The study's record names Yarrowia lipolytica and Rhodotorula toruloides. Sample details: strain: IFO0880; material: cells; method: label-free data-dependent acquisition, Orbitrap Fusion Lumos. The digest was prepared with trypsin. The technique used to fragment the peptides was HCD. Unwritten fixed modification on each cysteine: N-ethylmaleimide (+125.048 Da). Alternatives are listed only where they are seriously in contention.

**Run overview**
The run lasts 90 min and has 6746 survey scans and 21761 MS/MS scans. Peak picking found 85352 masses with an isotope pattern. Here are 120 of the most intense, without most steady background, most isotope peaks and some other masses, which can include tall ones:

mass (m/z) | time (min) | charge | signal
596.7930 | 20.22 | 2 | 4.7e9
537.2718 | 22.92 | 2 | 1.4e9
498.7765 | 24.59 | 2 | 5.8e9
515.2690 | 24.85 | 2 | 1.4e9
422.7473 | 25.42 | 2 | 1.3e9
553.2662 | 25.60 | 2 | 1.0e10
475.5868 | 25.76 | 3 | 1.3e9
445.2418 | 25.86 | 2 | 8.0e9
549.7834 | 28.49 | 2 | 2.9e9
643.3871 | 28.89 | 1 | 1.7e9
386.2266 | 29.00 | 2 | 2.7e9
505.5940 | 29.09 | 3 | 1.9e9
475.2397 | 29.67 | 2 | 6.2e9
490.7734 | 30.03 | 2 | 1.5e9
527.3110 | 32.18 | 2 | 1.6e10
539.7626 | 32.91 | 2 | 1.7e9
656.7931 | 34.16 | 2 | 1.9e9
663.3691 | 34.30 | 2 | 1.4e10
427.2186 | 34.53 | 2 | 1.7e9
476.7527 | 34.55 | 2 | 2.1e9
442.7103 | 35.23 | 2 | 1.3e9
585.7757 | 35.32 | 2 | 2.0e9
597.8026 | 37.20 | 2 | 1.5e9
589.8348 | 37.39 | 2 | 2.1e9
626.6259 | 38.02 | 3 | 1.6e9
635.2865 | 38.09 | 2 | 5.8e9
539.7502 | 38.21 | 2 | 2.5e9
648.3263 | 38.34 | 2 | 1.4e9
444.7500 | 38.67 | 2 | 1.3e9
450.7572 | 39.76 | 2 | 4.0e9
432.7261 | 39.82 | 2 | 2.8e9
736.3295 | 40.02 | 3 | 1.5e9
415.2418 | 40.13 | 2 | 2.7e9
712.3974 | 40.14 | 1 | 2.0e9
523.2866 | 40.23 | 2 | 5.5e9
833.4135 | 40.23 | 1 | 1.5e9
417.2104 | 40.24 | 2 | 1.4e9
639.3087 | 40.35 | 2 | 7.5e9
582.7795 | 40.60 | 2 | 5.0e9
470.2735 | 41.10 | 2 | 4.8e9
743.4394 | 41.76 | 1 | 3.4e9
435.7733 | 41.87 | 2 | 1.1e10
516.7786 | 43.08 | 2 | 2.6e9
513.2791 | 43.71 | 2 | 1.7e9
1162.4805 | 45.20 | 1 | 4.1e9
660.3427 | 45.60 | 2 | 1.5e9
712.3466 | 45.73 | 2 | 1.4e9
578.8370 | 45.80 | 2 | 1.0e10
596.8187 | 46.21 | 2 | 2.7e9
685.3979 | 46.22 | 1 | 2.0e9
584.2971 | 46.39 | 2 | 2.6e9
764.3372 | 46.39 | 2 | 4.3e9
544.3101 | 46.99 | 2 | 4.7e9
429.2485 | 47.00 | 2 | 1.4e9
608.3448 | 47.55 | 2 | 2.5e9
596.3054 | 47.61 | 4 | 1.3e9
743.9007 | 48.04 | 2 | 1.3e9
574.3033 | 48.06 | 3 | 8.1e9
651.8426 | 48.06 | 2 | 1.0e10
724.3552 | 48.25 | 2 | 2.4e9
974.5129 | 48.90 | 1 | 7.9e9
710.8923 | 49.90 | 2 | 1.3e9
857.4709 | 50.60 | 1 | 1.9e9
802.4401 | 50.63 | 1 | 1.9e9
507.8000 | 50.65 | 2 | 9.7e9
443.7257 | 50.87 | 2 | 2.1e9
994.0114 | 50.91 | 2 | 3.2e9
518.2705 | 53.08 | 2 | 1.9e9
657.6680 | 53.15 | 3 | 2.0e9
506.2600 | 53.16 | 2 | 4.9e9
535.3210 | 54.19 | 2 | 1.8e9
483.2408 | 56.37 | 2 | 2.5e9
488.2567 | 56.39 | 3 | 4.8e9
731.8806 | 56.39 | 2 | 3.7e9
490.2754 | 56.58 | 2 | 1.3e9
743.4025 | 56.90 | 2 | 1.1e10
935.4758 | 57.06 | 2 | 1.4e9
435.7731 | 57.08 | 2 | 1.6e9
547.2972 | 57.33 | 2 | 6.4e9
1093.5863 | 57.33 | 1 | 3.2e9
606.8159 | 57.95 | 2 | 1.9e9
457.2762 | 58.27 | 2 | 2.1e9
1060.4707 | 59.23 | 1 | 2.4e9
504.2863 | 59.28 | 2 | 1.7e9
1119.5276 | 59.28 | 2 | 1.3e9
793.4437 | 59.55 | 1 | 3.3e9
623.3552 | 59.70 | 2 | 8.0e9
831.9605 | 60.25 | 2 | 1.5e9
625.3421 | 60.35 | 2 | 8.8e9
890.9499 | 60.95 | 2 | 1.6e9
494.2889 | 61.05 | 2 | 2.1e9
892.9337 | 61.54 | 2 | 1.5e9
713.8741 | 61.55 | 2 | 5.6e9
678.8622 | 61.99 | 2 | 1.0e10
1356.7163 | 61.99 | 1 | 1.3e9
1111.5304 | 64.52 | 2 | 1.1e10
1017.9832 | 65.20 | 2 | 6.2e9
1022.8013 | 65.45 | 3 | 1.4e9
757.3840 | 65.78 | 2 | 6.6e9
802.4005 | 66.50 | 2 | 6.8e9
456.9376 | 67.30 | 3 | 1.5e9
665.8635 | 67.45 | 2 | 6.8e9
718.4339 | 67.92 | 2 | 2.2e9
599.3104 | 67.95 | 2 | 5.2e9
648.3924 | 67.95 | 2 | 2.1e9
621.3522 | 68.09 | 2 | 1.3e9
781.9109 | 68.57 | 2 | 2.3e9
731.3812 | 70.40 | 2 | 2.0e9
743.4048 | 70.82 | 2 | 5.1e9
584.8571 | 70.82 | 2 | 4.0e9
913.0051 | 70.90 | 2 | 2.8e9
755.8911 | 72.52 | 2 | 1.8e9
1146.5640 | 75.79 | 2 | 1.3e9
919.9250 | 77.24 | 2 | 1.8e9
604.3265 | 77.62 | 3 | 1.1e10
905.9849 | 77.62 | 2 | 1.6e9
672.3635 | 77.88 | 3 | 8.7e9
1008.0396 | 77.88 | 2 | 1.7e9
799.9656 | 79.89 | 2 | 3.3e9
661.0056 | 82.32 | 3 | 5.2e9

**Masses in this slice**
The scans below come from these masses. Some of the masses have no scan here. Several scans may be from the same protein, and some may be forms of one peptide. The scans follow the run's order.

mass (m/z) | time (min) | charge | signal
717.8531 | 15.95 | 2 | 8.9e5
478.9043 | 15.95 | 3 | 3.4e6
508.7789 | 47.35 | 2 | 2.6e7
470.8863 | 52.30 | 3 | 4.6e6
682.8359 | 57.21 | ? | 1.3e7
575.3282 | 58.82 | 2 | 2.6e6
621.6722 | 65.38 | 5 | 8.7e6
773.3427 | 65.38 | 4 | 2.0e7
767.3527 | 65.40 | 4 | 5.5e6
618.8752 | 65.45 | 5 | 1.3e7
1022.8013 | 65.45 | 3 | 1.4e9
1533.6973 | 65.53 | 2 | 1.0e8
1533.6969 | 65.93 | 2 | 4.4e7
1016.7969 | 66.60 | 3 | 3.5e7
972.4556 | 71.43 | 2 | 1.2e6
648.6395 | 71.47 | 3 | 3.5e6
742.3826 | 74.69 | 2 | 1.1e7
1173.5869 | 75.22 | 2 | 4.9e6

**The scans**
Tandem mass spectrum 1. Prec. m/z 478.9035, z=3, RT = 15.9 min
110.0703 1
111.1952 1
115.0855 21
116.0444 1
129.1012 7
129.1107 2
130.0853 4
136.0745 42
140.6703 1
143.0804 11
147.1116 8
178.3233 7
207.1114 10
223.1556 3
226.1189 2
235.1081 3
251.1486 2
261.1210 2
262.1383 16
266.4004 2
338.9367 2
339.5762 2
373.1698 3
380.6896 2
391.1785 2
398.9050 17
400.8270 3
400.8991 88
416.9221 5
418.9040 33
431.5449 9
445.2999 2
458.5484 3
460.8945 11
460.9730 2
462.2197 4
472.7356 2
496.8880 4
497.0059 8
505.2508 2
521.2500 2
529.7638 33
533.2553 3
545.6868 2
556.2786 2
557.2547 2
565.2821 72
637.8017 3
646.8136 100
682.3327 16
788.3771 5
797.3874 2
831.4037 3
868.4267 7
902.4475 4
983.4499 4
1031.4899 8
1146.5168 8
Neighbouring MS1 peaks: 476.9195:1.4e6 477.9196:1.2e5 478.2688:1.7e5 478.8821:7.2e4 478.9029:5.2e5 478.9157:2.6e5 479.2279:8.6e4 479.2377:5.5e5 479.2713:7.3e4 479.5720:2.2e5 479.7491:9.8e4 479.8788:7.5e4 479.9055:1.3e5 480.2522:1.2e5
Identified fragments:
147.1116,y1
262.1383,y2
391.1785,y3
462.2197,y4
533.2553,y5
788.3771,y8
472.7356,y9++
529.7638,y10++
565.2821,y11++
646.8136,y12++
431.5449,y12+++
682.3327,y13++
143.0804,b2
831.4037,b8
902.4475,b9
129.1012,y1-H2O
130.0853,y1-NH3
373.1698,y3-H2O
521.2500,y10-NH3++
556.2786,y11-H2O++
637.8017,y12-H2O++
115.0855,a2
207.1114,int(AY-CO)
235.1081,int(AY)
505.2508,int(YANR)
136.0745,imm Y
Candidates: {"AAYANRPSAAAEDK": "very high, 99%"}

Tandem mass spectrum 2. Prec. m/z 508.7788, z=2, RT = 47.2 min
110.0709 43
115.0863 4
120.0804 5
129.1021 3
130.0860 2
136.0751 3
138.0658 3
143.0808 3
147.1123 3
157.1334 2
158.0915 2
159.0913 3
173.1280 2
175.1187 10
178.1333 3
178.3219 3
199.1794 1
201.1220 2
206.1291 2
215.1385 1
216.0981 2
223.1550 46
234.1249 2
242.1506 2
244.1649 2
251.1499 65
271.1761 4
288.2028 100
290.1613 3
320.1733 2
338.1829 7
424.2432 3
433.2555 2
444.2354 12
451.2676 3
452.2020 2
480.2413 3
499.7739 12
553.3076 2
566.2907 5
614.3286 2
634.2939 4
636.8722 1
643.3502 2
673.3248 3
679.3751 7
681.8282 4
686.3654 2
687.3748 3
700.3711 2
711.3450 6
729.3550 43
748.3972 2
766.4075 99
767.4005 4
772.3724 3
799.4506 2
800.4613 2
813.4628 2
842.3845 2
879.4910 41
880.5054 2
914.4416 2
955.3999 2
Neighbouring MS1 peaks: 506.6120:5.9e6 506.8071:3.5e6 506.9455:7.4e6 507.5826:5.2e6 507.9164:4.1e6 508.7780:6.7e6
Identified fragments:
175.1187,y1
288.2028,y2
566.2907,y4
679.3751,y5
766.4075,y6
879.4910,y7
251.1499,b2
338.1829,b3
451.2676,b4
614.3286,b5
729.3550,b6
158.0915,y1-NH3
271.1761,y2-NH3
748.3972,y6-H2O
320.1733,b3-H2O
433.2555,b4-H2O
711.3450,b6-H2O
223.1550,a2
499.7739,parent-H2O++
173.1280,int(LS-CO)
201.1220,int(LS)
110.0709,imm H
136.0751,imm Y
Candidates: {"HLSLYDIR": "very high, 99%"}

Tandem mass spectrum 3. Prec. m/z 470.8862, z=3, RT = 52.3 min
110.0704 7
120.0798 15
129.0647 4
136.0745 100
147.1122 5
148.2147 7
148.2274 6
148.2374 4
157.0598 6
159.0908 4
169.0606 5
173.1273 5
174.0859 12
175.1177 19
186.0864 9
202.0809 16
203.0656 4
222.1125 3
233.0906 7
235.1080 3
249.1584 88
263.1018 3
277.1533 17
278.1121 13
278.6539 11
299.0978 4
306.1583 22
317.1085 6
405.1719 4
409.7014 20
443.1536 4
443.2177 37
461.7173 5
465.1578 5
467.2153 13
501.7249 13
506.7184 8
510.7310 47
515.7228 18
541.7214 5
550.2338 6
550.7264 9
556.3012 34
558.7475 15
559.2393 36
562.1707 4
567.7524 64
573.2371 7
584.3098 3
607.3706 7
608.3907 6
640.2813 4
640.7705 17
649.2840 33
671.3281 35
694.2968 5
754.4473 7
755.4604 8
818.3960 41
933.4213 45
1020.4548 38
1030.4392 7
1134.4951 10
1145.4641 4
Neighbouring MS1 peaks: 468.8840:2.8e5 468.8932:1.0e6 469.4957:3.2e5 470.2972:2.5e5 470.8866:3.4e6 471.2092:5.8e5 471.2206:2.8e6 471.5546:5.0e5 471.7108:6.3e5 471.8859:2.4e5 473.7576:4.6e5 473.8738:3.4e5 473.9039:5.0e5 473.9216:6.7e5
Identified fragments:
175.1177,y1
306.1583,y2
443.2177,y3
222.1125,y3++
556.3012,y4
278.6539,y4++
671.3281,y5
818.3960,y6
409.7014,y6++
933.4213,y7
467.2153,y7++
1020.4548,y8
510.7310,y8++
1134.4951,y9
567.7524,y9++
649.2840,y10++
277.1533,b2
501.7249,y8-H2O++
558.7475,y9-H2O++
559.2393,y9-NH3++
640.2813,y10-H2O++
640.7705,y10-NH3++
249.1584,a2
174.0859,int(NS-CO)
202.0809,int(NS)
203.0656,int(SD)
235.1080,int(DF-CO)
263.1018,int(DF)
278.1121,int(YN)
299.0978,int(NSD-H2O)
317.1085,int(NSD)
465.1578,int(SDFD)
110.0704,imm H
120.0798,imm F
136.0745,imm Y
Candidates: {"LYNSDFDLHMR": "very high, 99%"}

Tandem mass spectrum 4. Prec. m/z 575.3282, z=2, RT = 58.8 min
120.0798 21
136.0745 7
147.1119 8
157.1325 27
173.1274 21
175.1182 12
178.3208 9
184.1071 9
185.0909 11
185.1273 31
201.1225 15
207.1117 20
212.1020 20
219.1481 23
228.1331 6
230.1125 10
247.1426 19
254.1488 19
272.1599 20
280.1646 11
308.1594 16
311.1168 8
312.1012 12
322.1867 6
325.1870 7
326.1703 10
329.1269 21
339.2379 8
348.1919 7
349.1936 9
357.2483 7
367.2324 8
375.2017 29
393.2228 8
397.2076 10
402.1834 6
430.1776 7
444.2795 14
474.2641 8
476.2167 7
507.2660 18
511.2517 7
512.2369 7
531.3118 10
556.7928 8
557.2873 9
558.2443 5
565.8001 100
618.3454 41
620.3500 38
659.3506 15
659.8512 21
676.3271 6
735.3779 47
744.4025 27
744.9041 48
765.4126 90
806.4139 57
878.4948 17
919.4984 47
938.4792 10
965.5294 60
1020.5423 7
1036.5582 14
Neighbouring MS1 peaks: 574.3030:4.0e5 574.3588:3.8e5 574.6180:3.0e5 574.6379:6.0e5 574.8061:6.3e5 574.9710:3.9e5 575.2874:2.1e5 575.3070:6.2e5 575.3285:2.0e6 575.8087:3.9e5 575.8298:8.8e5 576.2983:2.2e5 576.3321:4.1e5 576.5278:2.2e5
Identified fragments:
147.1119,y1
444.2795,y4
531.3118,y5
618.3454,y6
765.4126,y7
878.4948,y8
965.5294,y9
1036.5582,y10
185.1273,b2
272.1599,b3
474.2641,y9-H2O++
254.1488,b3-H2O
367.2324,b4-H2O
157.1325,a2
348.1919,int(SLF)
120.0798,imm F
Candidates: {"LASLFSSPTVK": "very high, 99%"}

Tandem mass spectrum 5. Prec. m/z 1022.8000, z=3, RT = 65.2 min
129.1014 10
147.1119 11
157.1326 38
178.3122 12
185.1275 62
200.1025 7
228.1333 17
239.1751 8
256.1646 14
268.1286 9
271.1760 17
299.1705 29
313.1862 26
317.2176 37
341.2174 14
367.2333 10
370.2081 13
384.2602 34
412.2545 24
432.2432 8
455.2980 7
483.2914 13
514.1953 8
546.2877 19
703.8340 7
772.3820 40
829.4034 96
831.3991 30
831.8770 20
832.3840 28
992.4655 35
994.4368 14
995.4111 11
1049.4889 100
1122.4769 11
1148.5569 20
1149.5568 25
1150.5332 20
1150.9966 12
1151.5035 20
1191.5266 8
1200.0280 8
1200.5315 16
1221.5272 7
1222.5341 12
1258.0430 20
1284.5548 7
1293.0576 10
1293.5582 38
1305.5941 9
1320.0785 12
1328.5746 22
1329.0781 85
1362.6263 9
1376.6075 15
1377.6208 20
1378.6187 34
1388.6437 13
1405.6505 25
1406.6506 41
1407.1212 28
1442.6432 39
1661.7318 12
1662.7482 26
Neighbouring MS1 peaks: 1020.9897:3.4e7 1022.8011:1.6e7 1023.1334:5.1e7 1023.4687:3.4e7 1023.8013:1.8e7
Identified fragments:
147.1119,y1
317.2176,y3
432.2432,y4
546.2877,y5
772.3820,y7
829.4034,y8
992.4655,y9
1049.4889,y10
1148.5569,y11
1376.6075,y12
1661.7318,y15
185.1275,b2
256.1646,b3
313.1862,b4
412.2545,b5
483.2914,b6
1405.6505,b14
129.1014,y1-H2O
157.1326,a2
384.2602,a5
455.2980,a6
200.1025,int(AAG)
228.1333,int(AGV)
299.1705,int(AAGV)
514.1953,int(PSTC)
1149.5568,y11 M+1
1377.6208,y12 M+1
1406.6506,b14 M+1
Candidates: {"LAAGVAADVGHCNTPSTCVGYGPENDGLK": "very high, 99%"}

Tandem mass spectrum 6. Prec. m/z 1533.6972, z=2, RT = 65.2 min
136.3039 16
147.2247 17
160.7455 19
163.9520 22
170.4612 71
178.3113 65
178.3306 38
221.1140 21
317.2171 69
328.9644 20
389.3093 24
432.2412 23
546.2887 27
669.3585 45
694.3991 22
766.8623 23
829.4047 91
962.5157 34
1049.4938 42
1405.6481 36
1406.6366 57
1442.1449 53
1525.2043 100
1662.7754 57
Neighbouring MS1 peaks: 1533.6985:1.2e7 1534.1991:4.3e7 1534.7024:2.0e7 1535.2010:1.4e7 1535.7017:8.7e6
The same neutral mass as scan 5, in a different charge state and at about the same time. Shared peaks include scan 5's b14, y3, y4, y5, y8 and y10.
Identified fragments:
317.2171,y3
432.2412,y4
546.2887,y5
829.4047,y8
1049.4938,y10
669.3585,b8
962.5157,b11
1405.6481,b14
1525.2043,parent-NH3++
Candidates: {"LAAGVAADVGHCNTPSTCVGYGPENDGLK": "high, 90%"}

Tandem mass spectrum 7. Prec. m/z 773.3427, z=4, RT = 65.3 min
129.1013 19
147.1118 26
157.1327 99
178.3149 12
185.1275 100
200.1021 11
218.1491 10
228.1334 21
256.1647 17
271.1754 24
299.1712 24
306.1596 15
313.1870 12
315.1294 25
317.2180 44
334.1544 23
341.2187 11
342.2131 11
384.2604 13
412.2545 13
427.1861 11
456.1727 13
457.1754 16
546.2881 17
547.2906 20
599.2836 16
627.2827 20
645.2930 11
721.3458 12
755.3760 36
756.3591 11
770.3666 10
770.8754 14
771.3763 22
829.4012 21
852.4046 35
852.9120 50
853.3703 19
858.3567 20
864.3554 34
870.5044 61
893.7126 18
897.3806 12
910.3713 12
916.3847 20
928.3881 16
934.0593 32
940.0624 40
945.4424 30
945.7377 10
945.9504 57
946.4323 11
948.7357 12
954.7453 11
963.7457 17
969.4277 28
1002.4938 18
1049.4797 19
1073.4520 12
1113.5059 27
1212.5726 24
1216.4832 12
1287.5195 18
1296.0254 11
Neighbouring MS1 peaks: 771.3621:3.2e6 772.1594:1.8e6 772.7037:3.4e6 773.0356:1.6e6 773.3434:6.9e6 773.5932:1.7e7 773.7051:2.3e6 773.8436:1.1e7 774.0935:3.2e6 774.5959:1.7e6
Identified fragments:
147.1118,y1
317.2180,y3
546.2881,y5
853.3703,y8
427.1861,y8++
1073.4520,y10
893.7126,y24+++
945.7377,y26+++
969.4277,y27+++
185.1275,b2
256.1647,b3
313.1870,b4
412.2545,b5
129.1013,y1-H2O
1296.0254,y23-NH3++
157.1327,a2
384.2604,a5
200.1021,int(AAG)
228.1334,int(AGV)
299.1712,int(AAGV)
Candidates: {"LAAGVAADVGHCNTPSTCVGYGPENDGLK and an aluminium ion in place of three protons (+23.958 Da), position not fixed by the fragments": "low, 40%"}

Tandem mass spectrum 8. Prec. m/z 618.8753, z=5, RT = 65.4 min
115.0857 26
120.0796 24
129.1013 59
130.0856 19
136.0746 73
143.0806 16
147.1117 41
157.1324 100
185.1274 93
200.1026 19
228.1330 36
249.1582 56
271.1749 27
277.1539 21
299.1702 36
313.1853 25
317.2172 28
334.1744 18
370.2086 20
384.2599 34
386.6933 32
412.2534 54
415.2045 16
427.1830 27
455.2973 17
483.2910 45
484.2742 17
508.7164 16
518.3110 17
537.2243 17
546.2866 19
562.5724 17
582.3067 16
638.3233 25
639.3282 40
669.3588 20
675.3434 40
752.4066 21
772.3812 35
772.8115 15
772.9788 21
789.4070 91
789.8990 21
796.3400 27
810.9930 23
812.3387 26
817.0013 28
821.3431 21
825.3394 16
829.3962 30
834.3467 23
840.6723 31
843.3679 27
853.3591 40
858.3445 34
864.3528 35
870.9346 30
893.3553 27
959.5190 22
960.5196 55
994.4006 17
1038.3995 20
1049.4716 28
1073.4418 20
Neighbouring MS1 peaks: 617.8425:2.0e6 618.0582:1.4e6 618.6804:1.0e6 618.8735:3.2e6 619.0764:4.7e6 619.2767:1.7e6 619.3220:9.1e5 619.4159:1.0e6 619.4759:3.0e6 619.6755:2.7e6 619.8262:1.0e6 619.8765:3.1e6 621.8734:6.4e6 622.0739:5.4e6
Identified fragments: no assignments
Candidates: unassigned

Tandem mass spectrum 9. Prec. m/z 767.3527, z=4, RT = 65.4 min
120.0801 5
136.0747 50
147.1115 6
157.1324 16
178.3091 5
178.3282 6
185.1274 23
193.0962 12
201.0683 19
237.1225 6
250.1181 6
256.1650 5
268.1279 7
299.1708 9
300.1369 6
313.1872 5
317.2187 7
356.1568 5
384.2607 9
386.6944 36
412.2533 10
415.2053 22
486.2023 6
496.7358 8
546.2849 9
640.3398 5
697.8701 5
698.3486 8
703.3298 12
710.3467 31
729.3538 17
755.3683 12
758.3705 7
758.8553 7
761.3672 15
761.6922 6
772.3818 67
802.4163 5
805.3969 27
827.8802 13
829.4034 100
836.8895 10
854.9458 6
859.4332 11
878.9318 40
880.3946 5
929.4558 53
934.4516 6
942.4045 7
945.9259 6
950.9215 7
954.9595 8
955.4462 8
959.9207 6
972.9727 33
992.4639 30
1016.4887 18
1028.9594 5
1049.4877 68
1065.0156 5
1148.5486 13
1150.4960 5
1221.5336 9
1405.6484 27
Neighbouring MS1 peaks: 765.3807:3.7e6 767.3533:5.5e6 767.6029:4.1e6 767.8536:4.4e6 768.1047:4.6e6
The same neutral mass as scan 6, at another charge and at about the same time. Recurring here: scan 6's b14, y3, y5, y8 and y10.
Identified fragments:
147.1115,y1
317.2187,y3
546.2849,y5
772.3818,y7
386.6944,y7++
829.4034,y8
415.2053,y8++
992.4639,y9
496.7358,y9++
1049.4877,y10
1148.5486,y11
185.1274,b2
256.1650,b3
313.1872,b4
412.2533,b5
1405.6484,b14
703.3298,b14++
959.9207,b18++
836.8895,b17-H2O++
950.9215,b18-H2O++
1028.9594,b20-H2O++
157.1324,a2
384.2607,a5
299.1708,int(AAGV)
486.2023,int(TCVG)
136.0747,imm Y
Candidates: {"LAAGVAADVGHCNTPSTCVGYGPENDGLK": "high, 90%"}

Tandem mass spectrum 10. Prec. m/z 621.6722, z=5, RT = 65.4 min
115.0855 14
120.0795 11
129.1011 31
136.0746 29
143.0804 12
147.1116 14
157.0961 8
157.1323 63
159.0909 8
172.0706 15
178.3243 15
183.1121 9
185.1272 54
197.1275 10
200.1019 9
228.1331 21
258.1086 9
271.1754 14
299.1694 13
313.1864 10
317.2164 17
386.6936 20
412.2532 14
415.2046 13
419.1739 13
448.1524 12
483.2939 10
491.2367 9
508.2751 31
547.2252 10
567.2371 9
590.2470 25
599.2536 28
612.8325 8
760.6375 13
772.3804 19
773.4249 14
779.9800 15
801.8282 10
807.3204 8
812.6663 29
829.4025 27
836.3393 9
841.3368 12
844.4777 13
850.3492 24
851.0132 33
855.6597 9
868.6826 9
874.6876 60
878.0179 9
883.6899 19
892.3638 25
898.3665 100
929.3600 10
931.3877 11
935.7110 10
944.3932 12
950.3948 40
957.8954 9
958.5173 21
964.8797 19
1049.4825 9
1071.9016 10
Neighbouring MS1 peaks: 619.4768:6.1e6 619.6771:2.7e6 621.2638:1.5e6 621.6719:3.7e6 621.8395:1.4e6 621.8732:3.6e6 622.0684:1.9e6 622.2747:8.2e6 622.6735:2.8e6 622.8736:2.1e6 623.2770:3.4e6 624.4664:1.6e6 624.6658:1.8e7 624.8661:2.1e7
Identified fragments: no assignments
Candidates: unidentified

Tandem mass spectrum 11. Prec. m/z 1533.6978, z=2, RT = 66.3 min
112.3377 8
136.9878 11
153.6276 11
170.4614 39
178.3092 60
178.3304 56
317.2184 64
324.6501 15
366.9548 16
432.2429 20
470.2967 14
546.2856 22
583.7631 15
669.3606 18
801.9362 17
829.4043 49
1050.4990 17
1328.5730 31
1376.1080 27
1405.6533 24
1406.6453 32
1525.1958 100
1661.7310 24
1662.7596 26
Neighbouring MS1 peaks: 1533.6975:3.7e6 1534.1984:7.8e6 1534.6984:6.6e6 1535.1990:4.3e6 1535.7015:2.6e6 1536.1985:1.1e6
The same neutral mass as scan 9, in a different charge state. Shared peaks include scan 9's b14, y3, y5 and y8.
Identified fragments:
317.2184,y3
432.2429,y4
546.2856,y5
829.4043,y8
1661.7310,y15
669.3606,b8
1405.6533,b14
1525.1958,parent-NH3++
1406.6453,b14 M+1
Candidates: {"LAAGVAADVGHCNTPSTCVGYGPENDGLK": "low, 60%"}

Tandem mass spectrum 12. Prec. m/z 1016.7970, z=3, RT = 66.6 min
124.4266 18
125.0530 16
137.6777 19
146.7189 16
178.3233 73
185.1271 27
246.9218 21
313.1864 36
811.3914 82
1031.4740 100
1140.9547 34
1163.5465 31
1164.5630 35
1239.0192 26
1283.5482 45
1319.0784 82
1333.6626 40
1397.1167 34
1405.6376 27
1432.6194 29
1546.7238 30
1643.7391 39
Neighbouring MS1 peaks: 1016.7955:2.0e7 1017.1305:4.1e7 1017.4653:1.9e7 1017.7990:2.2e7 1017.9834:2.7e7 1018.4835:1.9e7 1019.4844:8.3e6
Identified fragments:
811.3914,y8
1031.4740,y10
1643.7391,y15
1283.5482,y23++
1319.0784,y24++
1397.1167,y26++
1432.6194,y27++
185.1271,b2
313.1864,b4
1405.6376,b14
1239.0192,y22-H2O++
Candidates: {"LAAGVAADVGHCNTPSTCVGYGPEND(-h2o)GLK": "very low, 20%", "LAAGVAADVGHCNTPSTCVGYGPE(-h2o)NDGLK": "very low, 15%"}
Too few site-determining ions to place the modification firmly.

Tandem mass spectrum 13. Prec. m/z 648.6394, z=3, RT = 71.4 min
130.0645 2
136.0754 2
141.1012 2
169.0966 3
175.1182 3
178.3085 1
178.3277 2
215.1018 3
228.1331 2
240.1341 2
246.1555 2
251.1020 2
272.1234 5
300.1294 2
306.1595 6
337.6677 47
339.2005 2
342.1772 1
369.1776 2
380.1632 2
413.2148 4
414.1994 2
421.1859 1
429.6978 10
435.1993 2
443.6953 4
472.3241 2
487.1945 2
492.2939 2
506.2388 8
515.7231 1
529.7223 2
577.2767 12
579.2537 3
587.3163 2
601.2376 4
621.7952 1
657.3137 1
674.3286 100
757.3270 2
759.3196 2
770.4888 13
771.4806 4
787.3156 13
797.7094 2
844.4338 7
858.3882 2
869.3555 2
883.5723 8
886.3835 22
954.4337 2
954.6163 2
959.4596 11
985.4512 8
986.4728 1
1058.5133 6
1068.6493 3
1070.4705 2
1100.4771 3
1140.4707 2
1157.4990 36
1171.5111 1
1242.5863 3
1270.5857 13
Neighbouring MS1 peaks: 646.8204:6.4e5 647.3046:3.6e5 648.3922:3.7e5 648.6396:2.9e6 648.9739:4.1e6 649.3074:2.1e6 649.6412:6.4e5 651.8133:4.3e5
Identified fragments:
175.1182,y1
306.1595,y2
435.1993,y3
506.2388,y4
577.2767,y5
674.3286,y6
337.6677,y6++
844.4338,y8
959.4596,y9
487.1945,b4
601.2376,b5
787.3156,b6
886.3835,b7
443.6953,b7++
985.4512,b8
1100.4771,b9
1157.4990,b10
579.2537,b10++
1270.5857,b11
869.3555,b7-NH3
1140.4707,b10-NH3
251.1020,a2
759.3196,a6
858.3882,a7
1242.5863,a11
141.1012,int(PA-CO)
169.0966,int(PA)
215.1018,int(VD)
240.1341,int(PAA)
272.1234,int(VDG)
339.2005,int(GLPA)
369.1776,int(PAAE)
136.0754,imm Y
Candidates: {"DYAHNWVVDGLPAAEMR": "very high, 99%"}

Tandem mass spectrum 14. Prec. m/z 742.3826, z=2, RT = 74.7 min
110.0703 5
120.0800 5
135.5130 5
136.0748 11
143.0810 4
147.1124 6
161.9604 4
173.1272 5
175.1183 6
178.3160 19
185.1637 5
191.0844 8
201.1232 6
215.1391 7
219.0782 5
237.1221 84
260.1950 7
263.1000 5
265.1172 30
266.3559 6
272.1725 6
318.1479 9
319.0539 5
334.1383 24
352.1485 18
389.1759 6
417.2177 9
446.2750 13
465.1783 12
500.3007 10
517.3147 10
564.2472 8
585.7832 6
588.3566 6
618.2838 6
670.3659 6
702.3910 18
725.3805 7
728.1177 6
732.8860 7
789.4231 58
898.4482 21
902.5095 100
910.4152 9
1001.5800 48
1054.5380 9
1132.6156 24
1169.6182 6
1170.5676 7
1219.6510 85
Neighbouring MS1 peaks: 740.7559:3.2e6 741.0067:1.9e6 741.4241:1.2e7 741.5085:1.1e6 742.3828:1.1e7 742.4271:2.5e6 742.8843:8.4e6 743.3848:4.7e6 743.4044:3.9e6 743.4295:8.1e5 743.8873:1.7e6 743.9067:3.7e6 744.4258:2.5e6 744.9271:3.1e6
Identified fragments:
147.1124,y1
260.1950,y2
446.2750,y3
517.3147,y4
588.3566,y5
702.3910,y6
789.4231,y7
902.5095,y8
1001.5800,y9
1132.6156,y10
1219.6510,y11
265.1172,b2
352.1485,b3
334.1383,b3-H2O
465.1783,b4-H2O
564.2472,b5-H2O
237.1221,a2
143.0810,int(AA)
173.1272,int(LS-CO)
191.0844,int(SM-CO)
201.1232,int(LS)
219.0782,int(SM)
318.1479,int(SMV)
136.0748,imm Y
Candidates: {"TYSMVLSNAAWLK": "very high, 99%"}

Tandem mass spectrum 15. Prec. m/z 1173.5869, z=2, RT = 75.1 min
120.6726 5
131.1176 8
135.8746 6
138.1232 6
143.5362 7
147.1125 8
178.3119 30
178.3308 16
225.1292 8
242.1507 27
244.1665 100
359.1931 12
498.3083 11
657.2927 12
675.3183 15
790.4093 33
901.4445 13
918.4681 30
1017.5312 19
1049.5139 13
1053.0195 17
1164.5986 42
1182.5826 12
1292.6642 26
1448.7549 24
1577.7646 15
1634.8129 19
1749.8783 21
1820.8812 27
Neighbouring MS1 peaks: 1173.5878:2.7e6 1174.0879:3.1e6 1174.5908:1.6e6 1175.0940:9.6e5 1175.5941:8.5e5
Identified fragments:
147.1125,y1
244.1665,y2
359.1931,y3
790.4093,y7
918.4681,y8
1017.5312,y9
1164.5986,y10
1292.6642,y11
1448.7549,y13
1634.8129,y15
1820.8812,y17
1053.0195,y20++
242.1507,b2
1182.5826,b12
901.4445,y8-NH3
Candidates: {"LQQGVADGEGVQFVQGNFLDPK": "very high, 99%"}

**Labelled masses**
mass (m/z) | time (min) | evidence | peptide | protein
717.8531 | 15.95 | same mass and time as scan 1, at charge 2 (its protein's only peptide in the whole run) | AAYANRPSAAAEDK | Sucrase/ferredoxin-like-domain containing protein (A0A0K3CBY9) (rests on one peptide)
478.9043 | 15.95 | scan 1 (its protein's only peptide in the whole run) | AAYANRPSAAAEDK | Sucrase/ferredoxin-like-domain containing protein (A0A0K3CBY9) (rests on one peptide)
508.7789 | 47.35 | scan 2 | HLSLYDIR | malate dehydrogenase (A0A0K3CQJ5)
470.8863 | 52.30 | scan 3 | LYNSDFDLHMR | Transmembrane 9 superfamily member (A0A061AWM5)
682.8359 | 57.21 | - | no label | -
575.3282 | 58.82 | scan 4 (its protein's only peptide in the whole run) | LASLFSSPTVK | Proteophosphoglycan 5 (A0A0K3CHW7) (rests on one peptide)
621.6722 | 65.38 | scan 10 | no label | -
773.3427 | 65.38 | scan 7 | LAAGVAADVGHCNTPSTCVGYGPENDGLK with an aluminium ion in place of three protons (+23.958 Da); the site is not settled (only a guess) | malate dehydrogenase (A0A0K3CQJ5), if the peptide is right
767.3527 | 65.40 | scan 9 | LAAGVAADVGHCNTPSTCVGYGPENDGLK | malate dehydrogenase (A0A0K3CQJ5)
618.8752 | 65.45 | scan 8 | no label | -
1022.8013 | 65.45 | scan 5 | LAAGVAADVGHCNTPSTCVGYGPENDGLK | malate dehydrogenase (A0A0K3CQJ5)
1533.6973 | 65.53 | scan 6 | LAAGVAADVGHCNTPSTCVGYGPENDGLK | malate dehydrogenase (A0A0K3CQJ5)
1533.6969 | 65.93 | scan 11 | LAAGVAADVGHCNTPSTCVGYGPENDGLK (uncertain) | malate dehydrogenase (A0A0K3CQJ5), if the peptide is right
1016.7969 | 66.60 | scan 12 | LAAGVAADVGHCNTPSTCVGYGPEND(-h2o)GLK (only a guess) | malate dehydrogenase (A0A0K3CQJ5), if the peptide is right
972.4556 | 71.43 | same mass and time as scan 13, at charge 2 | DYAHNWVVDGLPAAEMR | Transmembrane 9 superfamily member (A0A061AWM5)
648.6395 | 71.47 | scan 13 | DYAHNWVVDGLPAAEMR | Transmembrane 9 superfamily member (A0A061AWM5)
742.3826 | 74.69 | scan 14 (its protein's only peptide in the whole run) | TYSMVLSNAAWLK | Glycosyl transferase family 64 domain-domain containing protein (A0A0K3C8W7) (rests on one peptide)
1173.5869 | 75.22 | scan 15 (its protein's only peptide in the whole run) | LQQGVADGEGVQFVQGNFLDPK | rRNA methyltransferase 2, mitochondrial (A0A0K3C956) (rests on one peptide)

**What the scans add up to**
- Scans 2, 5, 6 and 9: 2 peptides of malate dehydrogenase (FGENESH: predicted gene_15.109, A0A0K3CQJ5). These scans cover residues 2136-2172 of its 2428 residues. Scans 7, 11 and 12 may belong here too.
- Scans 3 and 13: 2 peptides of Transmembrane 9 superfamily member (RHTO0S_06e03422g, A0A061AWM5). These scans cover residues 88-98 and 125-141 of its 642 residues.